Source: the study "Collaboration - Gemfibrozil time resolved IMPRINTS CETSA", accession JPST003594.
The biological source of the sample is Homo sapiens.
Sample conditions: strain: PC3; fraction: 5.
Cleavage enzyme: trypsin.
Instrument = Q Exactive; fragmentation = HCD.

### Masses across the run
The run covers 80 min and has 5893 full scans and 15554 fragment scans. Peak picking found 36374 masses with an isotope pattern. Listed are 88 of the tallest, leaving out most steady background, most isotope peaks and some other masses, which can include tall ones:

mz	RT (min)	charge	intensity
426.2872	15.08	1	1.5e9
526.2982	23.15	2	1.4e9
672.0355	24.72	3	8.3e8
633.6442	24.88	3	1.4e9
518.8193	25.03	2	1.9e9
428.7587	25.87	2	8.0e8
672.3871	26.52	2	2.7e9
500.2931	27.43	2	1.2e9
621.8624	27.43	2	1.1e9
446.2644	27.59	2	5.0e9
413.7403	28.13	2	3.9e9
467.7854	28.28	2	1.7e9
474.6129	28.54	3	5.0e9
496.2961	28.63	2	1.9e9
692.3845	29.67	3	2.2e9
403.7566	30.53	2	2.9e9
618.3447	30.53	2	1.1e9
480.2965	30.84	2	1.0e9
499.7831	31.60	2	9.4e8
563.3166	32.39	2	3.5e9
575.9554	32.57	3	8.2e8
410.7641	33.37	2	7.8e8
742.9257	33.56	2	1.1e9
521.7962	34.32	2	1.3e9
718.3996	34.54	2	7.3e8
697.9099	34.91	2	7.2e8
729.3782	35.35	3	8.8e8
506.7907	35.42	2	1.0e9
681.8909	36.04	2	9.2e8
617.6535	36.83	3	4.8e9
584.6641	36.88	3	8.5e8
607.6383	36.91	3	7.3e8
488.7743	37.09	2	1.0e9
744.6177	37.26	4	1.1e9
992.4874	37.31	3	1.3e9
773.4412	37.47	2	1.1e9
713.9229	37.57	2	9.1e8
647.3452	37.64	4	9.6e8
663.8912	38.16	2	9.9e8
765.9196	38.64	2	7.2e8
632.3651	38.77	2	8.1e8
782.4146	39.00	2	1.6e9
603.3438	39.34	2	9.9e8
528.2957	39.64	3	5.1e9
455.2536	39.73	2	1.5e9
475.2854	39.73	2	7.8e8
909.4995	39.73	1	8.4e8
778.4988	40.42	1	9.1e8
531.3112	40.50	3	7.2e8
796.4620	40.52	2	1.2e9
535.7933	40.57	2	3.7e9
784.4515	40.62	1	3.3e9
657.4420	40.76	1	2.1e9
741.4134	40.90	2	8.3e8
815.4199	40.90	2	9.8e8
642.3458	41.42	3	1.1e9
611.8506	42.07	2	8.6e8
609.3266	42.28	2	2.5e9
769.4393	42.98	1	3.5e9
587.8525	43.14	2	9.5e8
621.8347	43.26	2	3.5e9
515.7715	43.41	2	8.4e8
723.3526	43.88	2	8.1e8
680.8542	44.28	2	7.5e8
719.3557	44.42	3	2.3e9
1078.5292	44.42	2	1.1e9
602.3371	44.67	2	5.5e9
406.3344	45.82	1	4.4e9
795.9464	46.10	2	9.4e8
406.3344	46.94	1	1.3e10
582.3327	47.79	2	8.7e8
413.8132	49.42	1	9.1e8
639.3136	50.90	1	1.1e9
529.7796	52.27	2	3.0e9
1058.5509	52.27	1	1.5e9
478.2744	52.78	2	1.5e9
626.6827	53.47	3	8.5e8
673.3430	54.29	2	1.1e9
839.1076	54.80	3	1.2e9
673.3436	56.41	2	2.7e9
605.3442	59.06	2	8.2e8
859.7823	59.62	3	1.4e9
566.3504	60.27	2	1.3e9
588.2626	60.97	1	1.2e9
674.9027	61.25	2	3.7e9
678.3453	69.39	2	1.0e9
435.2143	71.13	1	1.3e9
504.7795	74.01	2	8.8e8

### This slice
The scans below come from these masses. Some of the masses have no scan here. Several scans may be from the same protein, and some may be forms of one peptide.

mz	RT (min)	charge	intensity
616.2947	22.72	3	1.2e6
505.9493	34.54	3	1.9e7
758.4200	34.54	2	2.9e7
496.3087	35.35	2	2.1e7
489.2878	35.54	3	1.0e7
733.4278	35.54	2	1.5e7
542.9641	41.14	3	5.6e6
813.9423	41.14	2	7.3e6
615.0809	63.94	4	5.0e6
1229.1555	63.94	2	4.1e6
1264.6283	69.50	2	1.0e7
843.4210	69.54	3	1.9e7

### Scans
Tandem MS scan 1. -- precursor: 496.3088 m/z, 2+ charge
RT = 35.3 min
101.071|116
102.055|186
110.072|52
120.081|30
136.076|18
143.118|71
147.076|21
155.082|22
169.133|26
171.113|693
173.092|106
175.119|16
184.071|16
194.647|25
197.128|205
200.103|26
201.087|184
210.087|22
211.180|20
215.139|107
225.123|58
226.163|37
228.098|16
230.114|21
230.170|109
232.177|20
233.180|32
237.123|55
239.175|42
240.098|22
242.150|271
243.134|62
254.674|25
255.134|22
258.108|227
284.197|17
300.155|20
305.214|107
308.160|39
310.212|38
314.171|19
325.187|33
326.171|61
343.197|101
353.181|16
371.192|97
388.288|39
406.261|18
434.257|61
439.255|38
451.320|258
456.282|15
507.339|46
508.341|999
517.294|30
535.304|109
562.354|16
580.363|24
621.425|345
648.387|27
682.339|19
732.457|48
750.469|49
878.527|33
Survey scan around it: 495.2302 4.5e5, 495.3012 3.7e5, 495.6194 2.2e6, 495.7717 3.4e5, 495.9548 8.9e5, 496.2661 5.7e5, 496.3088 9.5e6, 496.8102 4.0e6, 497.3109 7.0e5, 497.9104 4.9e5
Marked peaks:
mz,ion
102.055,immonium E
143.118,a(2)+
171.113,b(2)+
173.092,internal-AE-CO
201.087,internal-AE
215.139,internal-EL-CO
225.123,internal-EL-H2O
240.098,internal-GAE-H2O
242.150,b(3)+
243.134,internal-EL
258.108,internal-GAE
300.155,internal-ELG
305.214,whole tag
314.171,internal-AEL
343.197,a(4)+
353.181,b(4)-H2O+
371.192,b(4)+
451.320,y(1)+
508.341,y(2)+
621.425,y(3)+
732.457,y(4)-H2O+
750.469,y(4)+
878.527,y(6)+
Call: LGAELGK(tmtpro) - confident
From: Phosphoribosyl pyrophosphate synthase-associated protein 1 (PRPSAP1, Q14558)

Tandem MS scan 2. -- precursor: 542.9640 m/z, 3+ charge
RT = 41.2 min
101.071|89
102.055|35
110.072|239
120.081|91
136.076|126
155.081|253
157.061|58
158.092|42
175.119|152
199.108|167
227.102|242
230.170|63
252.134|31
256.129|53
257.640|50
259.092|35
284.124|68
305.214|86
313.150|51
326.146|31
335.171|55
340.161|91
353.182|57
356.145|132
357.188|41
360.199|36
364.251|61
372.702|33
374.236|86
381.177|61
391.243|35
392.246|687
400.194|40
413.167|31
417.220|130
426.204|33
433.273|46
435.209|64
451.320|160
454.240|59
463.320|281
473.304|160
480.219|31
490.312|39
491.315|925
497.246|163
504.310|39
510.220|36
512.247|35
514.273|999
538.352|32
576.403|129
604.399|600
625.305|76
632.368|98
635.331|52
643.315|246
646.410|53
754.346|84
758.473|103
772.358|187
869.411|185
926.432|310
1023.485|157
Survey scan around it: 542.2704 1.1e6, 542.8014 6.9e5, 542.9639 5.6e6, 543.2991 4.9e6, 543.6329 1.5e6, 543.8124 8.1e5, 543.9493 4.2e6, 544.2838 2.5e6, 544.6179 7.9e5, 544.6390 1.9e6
Marked peaks:
mz,ion
101.071,immonium Q
102.055,immonium E
155.081,internal-PG
158.092,y(1)-NH3+
175.119,y(1)+
199.108,internal-PE-CO
227.102,internal-PE
252.134,internal-PGP
257.640,y(5)++
259.092,internal-EE
284.124,internal-GPE
305.214,whole tag
340.161,internal-PGGQ
356.145,internal-PEE
360.199,y(3)+
364.251,a(1)+
381.177,internal-PGPE
392.246,b(1)+
400.194,y(4)-NH3+
413.167,internal-GPEE
417.220,y(4)+
426.204,y(8)-H2O++
435.209,y(8)++
463.320,a(2)+
473.304,b(2)-H2O+
491.315,b(2)+
497.246,y(5)-NH3+
510.220,internal-PGPEE
512.247,y(10)++
514.273,y(5)+
576.403,a(3)+
604.399,b(3)+
625.305,y(6)-H2O+
643.315,y(6)+
754.346,y(7)-H2O+
758.473,b(5)+
772.358,y(7)+
869.411,y(8)+
926.432,y(9)+
1023.485,y(10)+
Call: (tmtpro)-SVLPGPEEPGGQR - confident
From: Nestin (NES, P48681)

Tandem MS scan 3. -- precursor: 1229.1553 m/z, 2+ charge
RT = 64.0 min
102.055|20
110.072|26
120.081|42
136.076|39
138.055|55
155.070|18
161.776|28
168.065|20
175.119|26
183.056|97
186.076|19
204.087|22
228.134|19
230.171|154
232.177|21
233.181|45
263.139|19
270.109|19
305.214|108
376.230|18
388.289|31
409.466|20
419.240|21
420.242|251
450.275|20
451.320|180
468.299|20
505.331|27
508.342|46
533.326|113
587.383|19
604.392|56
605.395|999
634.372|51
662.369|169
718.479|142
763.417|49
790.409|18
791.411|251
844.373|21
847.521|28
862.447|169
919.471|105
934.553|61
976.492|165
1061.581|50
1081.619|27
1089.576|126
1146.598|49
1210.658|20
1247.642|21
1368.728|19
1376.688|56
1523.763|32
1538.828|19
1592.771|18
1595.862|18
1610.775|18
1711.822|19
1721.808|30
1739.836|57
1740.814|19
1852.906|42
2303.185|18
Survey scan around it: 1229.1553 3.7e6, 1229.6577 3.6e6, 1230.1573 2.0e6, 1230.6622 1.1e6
Marked peaks:
mz,ion
102.055,immonium E
120.081,immonium F
228.134,internal-GGL
305.214,whole tag
420.242,b(1)+
451.320,y(1)+
505.331,a(2)+
508.342,y(2)+
533.326,b(2)+
587.383,y(3)-H2O+
605.395,y(3)+
634.372,a(3)+
662.369,b(3)+
718.479,y(4)+
763.417,a(4)+
791.411,b(4)+
847.521,y(5)+
862.447,b(5)+
919.471,b(6)+
934.553,y(6)+
976.492,b(7)+
1061.581,a(8)+
1081.619,y(7)+
1089.576,b(8)+
1146.598,b(9)+
1210.658,y(8)+
1247.642,b(10)+
1368.728,y(10)+
1376.688,b(11)+
1523.763,b(12)+
1538.828,y(12)+
1592.771,b(13)-H2O+
1595.862,y(13)+
1610.775,b(13)+
1721.808,b(14)-H2O+
1739.836,b(14)+
1852.906,b(15)+
Call: (tmtpro)-DLEEAGGLGTEFSELPGK(tmtpro) - confident
From: Nestin (NES, P48681)

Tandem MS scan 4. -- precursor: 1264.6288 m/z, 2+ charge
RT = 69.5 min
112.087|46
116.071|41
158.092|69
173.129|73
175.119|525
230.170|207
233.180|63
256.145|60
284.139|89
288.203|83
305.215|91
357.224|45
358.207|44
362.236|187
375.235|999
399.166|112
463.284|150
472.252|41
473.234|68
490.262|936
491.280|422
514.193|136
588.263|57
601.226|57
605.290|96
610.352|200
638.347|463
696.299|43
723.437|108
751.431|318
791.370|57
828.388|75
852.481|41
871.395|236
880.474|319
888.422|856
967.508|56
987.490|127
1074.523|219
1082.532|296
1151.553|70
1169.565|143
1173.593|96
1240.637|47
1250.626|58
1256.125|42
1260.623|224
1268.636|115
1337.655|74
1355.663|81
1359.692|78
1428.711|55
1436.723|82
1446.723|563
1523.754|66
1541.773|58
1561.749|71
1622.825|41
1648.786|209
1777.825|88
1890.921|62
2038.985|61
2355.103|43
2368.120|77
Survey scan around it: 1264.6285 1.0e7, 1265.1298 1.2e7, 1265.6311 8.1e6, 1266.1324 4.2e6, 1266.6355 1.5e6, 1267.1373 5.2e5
Marked peaks:
mz,ion
112.087,immonium R-NH3
158.092,y(1)-NH3+
175.119,y(1)+
256.145,internal-PW-CO
284.139,internal-PW
288.203,y(2)+
305.215,whole tag
357.224,y(3)-H2O+
358.207,y(3)-NH3+
362.236,b(1)+
375.235,y(3)+
399.166,internal-PWD
463.284,a(2)+
472.252,y(4)-H2O+
473.234,y(4)-NH3+
490.262,y(4)+
491.280,b(2)+
514.193,internal-PWDD
588.263,y(5)-NH3+
601.226,internal-PWDDS
605.290,y(5)+
610.352,a(3)+
638.347,b(3)+
723.437,a(4)+
751.431,b(4)+
791.370,y(6)+
852.481,a(5)+
871.395,y(7)-NH3+
880.474,b(5)+
888.422,y(7)+
967.508,b(6)+
987.490,y(8)+
1074.523,y(9)+
1082.532,b(7)+
1151.553,b(8)-H2O+
1169.565,b(8)+
1173.593,y(10)+
1240.637,a(9)+
1250.626,b(9)-H2O+
1256.125,parent-NH3++
1260.623,y(11)+
1268.636,b(9)+
1337.655,b(10)-H2O+
1355.663,b(10)+
1359.692,y(12)+
1428.711,y(13)-H2O+
1436.723,b(11)-H2O+
1446.723,y(13)+
1523.754,b(12)-H2O+
1541.773,b(12)+
1561.749,y(14)+
1622.825,b(13)-H2O+
1648.786,y(15)+
1777.825,y(16)+
1890.921,y(17)+
2038.985,b(16)+
Call: (tmtpro)-GEFLESDSVSVSVPWDDSLR - confident
From: Nestin (NES, P48681)

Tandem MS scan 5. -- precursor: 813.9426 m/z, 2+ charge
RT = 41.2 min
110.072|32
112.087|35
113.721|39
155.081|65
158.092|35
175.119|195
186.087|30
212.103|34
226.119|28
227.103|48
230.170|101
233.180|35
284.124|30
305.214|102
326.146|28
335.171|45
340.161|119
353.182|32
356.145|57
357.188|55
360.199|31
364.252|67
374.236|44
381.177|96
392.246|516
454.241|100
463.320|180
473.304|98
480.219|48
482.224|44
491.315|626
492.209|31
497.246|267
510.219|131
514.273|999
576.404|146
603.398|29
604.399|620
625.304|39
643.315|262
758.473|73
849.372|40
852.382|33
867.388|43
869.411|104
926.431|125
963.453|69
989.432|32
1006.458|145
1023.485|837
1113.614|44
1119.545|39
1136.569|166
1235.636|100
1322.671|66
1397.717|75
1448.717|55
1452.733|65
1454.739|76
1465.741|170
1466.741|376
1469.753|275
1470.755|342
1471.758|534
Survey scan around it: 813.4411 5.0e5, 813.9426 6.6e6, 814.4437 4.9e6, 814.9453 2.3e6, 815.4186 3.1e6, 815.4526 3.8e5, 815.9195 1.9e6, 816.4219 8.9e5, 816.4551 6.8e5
Same neutral mass as scan 2, in a different charge state and at about the same time. Recurring here: scan 2's b(5)+, y(1)+, y(3)+, y(5)+, y(6)+, y(8)+, y(9)+ and y(10)+.
Marked peaks:
mz,ion
112.087,immonium R-NH3
155.081,internal-PG
158.092,y(1)-NH3+
175.119,y(1)+
186.087,internal-GQ
212.103,internal-PGG
227.103,internal-PE
284.124,internal-GPE
305.214,whole tag
340.161,internal-PGGQ
356.145,internal-PEE
360.199,y(3)+
364.252,a(1)+
381.177,internal-PGPE
392.246,b(1)+
463.320,a(2)+
473.304,b(2)-H2O+
491.315,b(2)+
497.246,y(5)-NH3+
510.219,internal-PGPEE
514.273,y(5)+
576.404,a(3)+
604.399,b(3)+
625.304,y(6)-H2O+
643.315,y(6)+
758.473,b(5)+
852.382,y(8)-NH3+
869.411,y(8)+
926.431,y(9)+
1006.458,y(10)-NH3+
1023.485,y(10)+
1113.614,b(8)+
1119.545,y(11)-NH3+
1136.569,y(11)+
1235.636,y(12)+
Call: (tmtpro)-SVLPGPEEPGGQR - confident
From: Nestin (NES, P48681)

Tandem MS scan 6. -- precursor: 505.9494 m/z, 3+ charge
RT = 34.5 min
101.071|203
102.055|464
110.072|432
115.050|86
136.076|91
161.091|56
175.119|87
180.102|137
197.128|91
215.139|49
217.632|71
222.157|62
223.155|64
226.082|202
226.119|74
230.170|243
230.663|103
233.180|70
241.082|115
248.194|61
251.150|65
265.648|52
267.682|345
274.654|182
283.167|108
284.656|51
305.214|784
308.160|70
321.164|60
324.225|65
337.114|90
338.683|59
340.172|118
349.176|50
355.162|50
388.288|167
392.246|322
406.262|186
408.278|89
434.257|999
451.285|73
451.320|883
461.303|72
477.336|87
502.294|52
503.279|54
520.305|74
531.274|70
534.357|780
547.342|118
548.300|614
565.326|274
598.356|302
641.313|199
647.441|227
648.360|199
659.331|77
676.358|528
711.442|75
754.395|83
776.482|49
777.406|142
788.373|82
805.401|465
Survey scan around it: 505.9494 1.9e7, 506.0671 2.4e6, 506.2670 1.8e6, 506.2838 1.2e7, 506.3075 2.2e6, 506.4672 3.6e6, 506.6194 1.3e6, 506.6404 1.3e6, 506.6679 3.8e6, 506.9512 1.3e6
Marked peaks:
mz,ion
101.071,immonium Q
102.055,immonium E
305.214,whole tag
406.262,a(1)+
434.257,b(1)+
451.320,y(1)+
520.305,a(2)+
531.274,b(2)-NH3+
534.357,y(2)-CH4SO+
548.300,b(2)+
598.356,y(2)+
647.441,y(3)-CH4SO+
648.360,a(3)+
659.331,b(3)-NH3+
676.358,b(3)+
711.442,y(3)+
776.482,y(4)-CH4SO+
777.406,a(4)+
788.373,b(4)-NH3+
805.401,b(4)+
Call: (tmtpro)-ENQELM(ox)K(tmtpro) - confident
From: Nestin (NES, P48681)

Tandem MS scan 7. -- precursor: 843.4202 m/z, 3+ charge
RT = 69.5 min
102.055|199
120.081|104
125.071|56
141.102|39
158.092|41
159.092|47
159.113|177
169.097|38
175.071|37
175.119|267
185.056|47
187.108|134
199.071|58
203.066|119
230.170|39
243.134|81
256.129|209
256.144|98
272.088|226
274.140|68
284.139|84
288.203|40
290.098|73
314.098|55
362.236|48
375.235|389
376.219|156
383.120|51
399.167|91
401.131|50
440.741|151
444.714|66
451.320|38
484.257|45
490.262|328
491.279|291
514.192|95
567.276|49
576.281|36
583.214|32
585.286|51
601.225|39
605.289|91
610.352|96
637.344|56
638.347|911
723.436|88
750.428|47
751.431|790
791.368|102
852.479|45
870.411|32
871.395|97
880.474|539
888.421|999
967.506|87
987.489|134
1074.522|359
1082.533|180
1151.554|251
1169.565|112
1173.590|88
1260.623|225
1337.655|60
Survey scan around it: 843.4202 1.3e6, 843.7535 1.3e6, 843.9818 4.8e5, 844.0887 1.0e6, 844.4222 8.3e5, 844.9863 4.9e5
The same neutral mass as scan 4, in a different charge state and at about the same time. Shared peaks include that scan's y(4)+, y(5)+, y(6)+, y(7)+, y(8)+, y(9)+, y(10)+ and y(11)+.
Marked peaks:
mz,ion
102.055,immonium E
120.081,immonium F
158.092,y(1)-NH3+
159.092,immonium W
159.113,internal-SV-CO
169.097,internal-SV-H2O
175.071,internal-SD-CO
175.119,y(1)+
185.056,internal-SD-H2O
187.108,internal-SV
203.066,internal-SD
243.134,internal-LE
256.129,internal-SVS-H2O
256.144,internal-PW-CO
272.088,internal-SDS-H2O
274.140,internal-SVS
284.139,internal-PW
288.203,y(2)+
290.098,internal-SDS
362.236,b(1)+
375.235,y(3)+
399.167,internal-PWD
444.714,y(7)++
490.262,y(4)+
491.279,b(2)+
514.192,internal-PWDD
601.225,internal-PWDDS
605.289,y(5)+
610.352,a(3)+
638.347,b(3)+
723.436,a(4)+
751.431,b(4)+
791.368,y(6)+
852.479,a(5)+
870.411,y(7)-H2O+
871.395,y(7)-NH3+
880.474,b(5)+
888.421,y(7)+
967.506,b(6)+
987.489,y(8)+
1074.522,y(9)+
1082.533,b(7)+
1151.554,b(8)-H2O+
1169.565,b(8)+
1173.590,y(10)+
1260.623,y(11)+
1337.655,b(10)-H2O+
Call: (tmtpro)-GEFLESDSVSVSVPWDDSLR - confident
From: Nestin (NES, P48681)

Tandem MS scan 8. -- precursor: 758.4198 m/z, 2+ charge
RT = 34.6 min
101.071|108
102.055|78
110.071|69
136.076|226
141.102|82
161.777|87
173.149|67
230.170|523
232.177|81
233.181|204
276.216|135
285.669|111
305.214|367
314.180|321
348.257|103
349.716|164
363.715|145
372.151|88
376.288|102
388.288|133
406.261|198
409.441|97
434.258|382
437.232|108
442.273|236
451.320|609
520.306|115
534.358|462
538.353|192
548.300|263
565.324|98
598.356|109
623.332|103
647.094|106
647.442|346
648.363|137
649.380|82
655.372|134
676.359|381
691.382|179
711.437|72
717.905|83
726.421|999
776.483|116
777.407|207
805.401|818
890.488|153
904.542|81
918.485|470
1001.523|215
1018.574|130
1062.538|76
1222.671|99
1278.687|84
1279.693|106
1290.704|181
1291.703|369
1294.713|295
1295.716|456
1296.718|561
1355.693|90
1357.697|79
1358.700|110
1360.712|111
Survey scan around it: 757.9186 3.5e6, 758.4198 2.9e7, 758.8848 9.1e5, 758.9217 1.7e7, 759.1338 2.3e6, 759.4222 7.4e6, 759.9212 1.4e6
Same neutral mass as scan 6, at another charge and at about the same time. Recurring here: that scan's b(1)+, b(2)+, b(3)+, b(4)+, y(1)+, y(2)+ and y(3)+.
Marked peaks:
mz,ion
101.071,immonium Q
102.055,immonium E
305.214,whole tag
372.151,internal-NQE
406.261,a(1)+
434.258,b(1)+
451.320,y(1)+
520.306,a(2)+
534.358,y(2)-CH4SO+
548.300,b(2)+
598.356,y(2)+
647.442,y(3)-CH4SO+
648.363,a(3)+
676.359,b(3)+
711.437,y(3)+
726.421,parent-CH4SO++
776.483,y(4)-CH4SO+
777.407,a(4)+
805.401,b(4)+
890.488,a(5)+
904.542,y(5)-CH4SO+
918.485,b(5)+
1001.523,b(6)-CH4SO+
Call: (tmtpro)-ENQELM(ox)K(tmtpro) - confident
From: Nestin (NES, P48681)

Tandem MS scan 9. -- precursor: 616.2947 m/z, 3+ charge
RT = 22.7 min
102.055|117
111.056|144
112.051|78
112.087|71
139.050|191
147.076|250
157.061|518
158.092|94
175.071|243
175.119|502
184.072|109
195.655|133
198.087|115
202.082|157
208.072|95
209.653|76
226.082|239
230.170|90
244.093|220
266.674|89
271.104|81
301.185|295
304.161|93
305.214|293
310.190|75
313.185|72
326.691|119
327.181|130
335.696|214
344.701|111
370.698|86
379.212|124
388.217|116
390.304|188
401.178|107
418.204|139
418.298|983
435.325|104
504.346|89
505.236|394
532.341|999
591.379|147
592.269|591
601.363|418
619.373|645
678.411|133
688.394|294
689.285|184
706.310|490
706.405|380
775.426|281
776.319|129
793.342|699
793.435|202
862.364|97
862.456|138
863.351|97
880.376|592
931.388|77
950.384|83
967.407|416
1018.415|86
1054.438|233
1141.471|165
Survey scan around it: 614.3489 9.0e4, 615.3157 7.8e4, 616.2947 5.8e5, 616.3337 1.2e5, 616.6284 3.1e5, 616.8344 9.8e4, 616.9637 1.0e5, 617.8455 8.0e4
Marked peaks:
mz,ion
102.055,immonium E
112.087,immonium R-NH3
147.076,internal-SS-CO
157.061,internal-SS-H2O
158.092,y(1)-NH3+
175.071,internal-SS
175.119,y(1)+
184.072,internal-NS-H2O
202.082,internal-NS
226.082,internal-NE-H2O
244.093,internal-NE
304.161,y(2)+
305.214,whole tag
390.304,a(1)+
401.178,y(3)-NH3+
418.204,y(3)+
418.298,b(1)+
504.346,a(2)+
505.236,y(4)+
532.341,b(2)+
591.379,a(3)+
592.269,y(5)+
601.363,b(3)-H2O+
619.373,b(3)+
678.411,a(4)+
688.394,b(4)-H2O+
689.285,y(6)-NH3+
706.310,y(6)+
706.405,b(4)+
775.426,b(5)-H2O+
776.319,y(7)-NH3+
793.342,y(7)+
793.435,b(5)+
862.364,y(8)-H2O+
862.456,b(6)-H2O+
863.351,y(8)-NH3+
880.376,y(8)+
950.384,y(9)-NH3+
967.407,y(9)+
1054.438,y(10)+
1141.471,y(11)+
Call: (tmtpro)-LNSSSSSSSNSSNER - confident
From: Cullin-4B (CUL4B, Q13620)

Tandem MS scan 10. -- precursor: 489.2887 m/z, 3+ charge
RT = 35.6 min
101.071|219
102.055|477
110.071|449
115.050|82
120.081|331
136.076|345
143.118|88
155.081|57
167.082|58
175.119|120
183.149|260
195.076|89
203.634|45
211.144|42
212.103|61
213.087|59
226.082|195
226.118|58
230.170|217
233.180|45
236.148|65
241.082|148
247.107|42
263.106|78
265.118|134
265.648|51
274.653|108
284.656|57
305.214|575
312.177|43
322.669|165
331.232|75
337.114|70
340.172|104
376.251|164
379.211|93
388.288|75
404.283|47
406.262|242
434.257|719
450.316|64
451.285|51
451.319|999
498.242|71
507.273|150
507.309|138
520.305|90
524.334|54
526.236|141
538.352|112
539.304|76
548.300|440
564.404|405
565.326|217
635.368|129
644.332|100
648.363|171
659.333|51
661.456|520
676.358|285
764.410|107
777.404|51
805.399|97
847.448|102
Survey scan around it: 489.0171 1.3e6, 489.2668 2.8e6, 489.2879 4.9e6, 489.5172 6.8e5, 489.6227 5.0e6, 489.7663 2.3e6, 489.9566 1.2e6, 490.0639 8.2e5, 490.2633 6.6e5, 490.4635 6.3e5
Marked peaks:
mz,ion
101.071,immonium Q
102.055,immonium E
305.214,whole tag
331.232,y(3)++
406.262,a(1)+
434.257,b(1)+
451.319,y(1)+
520.305,a(2)+
548.300,b(2)+
564.404,y(2)+
648.363,a(3)+
659.333,b(3)-NH3+
661.456,y(3)+
676.358,b(3)+
777.404,a(4)+
805.399,b(4)+
Call: (tmtpro)-ENQEPLK(tmtpro) - confident
From: Nestin (NES, P48681)

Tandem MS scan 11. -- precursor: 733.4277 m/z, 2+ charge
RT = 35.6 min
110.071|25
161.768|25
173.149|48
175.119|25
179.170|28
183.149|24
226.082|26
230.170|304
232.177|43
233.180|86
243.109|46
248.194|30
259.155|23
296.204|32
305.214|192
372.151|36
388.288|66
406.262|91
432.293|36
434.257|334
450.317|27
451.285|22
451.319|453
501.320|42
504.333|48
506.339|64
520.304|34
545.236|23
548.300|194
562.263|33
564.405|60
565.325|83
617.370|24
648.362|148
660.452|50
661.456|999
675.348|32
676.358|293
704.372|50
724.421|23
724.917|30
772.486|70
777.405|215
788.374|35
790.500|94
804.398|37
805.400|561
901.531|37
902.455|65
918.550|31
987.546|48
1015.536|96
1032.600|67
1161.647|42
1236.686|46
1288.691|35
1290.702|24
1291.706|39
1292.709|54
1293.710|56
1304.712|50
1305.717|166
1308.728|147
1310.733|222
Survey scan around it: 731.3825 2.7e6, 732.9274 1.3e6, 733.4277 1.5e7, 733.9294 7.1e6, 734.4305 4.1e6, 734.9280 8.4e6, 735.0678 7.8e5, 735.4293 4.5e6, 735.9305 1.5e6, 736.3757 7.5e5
Same neutral mass as scan 10, at another charge and at about the same time. The peaks in common include scan 10's b(1)+, b(2)+, b(3)+, b(4)+, y(1)+, y(2)+ and y(3)+.
Marked peaks:
mz,ion
243.109,internal-NQ
305.214,whole tag
372.151,internal-NQE
406.262,a(1)+
434.257,b(1)+
451.319,y(1)+
520.304,a(2)+
548.300,b(2)+
564.405,y(2)+
648.362,a(3)+
661.456,y(3)+
676.358,b(3)+
724.421,parent-H2O++
724.917,parent-NH3++
772.486,y(4)-H2O+
777.405,a(4)+
788.374,b(4)-NH3+
790.500,y(4)+
805.400,b(4)+
901.531,y(5)-NH3+
902.455,b(5)+
918.550,y(5)+
987.546,a(6)+
1015.536,b(6)+
1032.600,y(6)+
Call: (tmtpro)-ENQEPLK(tmtpro) - confident
From: Nestin (NES, P48681)

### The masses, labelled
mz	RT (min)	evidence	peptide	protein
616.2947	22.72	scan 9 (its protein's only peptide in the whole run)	(tmtpro)-LNSSSSSSSNSSNER	CUL4B (rests on one peptide)
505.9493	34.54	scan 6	(tmtpro)-ENQELM(ox)K(tmtpro)	NES
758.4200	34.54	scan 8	(tmtpro)-ENQELM(ox)K(tmtpro)	NES
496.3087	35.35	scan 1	LGAELGK(tmtpro)	PRPSAP1
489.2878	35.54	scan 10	(tmtpro)-ENQEPLK(tmtpro)	NES
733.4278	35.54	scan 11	(tmtpro)-ENQEPLK(tmtpro)	NES
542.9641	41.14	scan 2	(tmtpro)-SVLPGPEEPGGQR	NES
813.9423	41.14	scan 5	(tmtpro)-SVLPGPEEPGGQR	NES
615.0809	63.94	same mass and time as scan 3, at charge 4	(tmtpro)-DLEEAGGLGTEFSELPGK(tmtpro)	NES
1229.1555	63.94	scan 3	(tmtpro)-DLEEAGGLGTEFSELPGK(tmtpro)	NES
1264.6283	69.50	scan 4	(tmtpro)-GEFLESDSVSVSVPWDDSLR	NES
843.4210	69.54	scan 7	(tmtpro)-GEFLESDSVSVSVPWDDSLR	NES

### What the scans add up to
- Scans 2, 3, 4, 5, 6, 7, 8, 10 and 11: 5 peptides of Nestin (NES, P48681). These scans cover residues 439-451, 631-637, 717-723, 1143-1160 and 1455-1474 of its 1621 residues.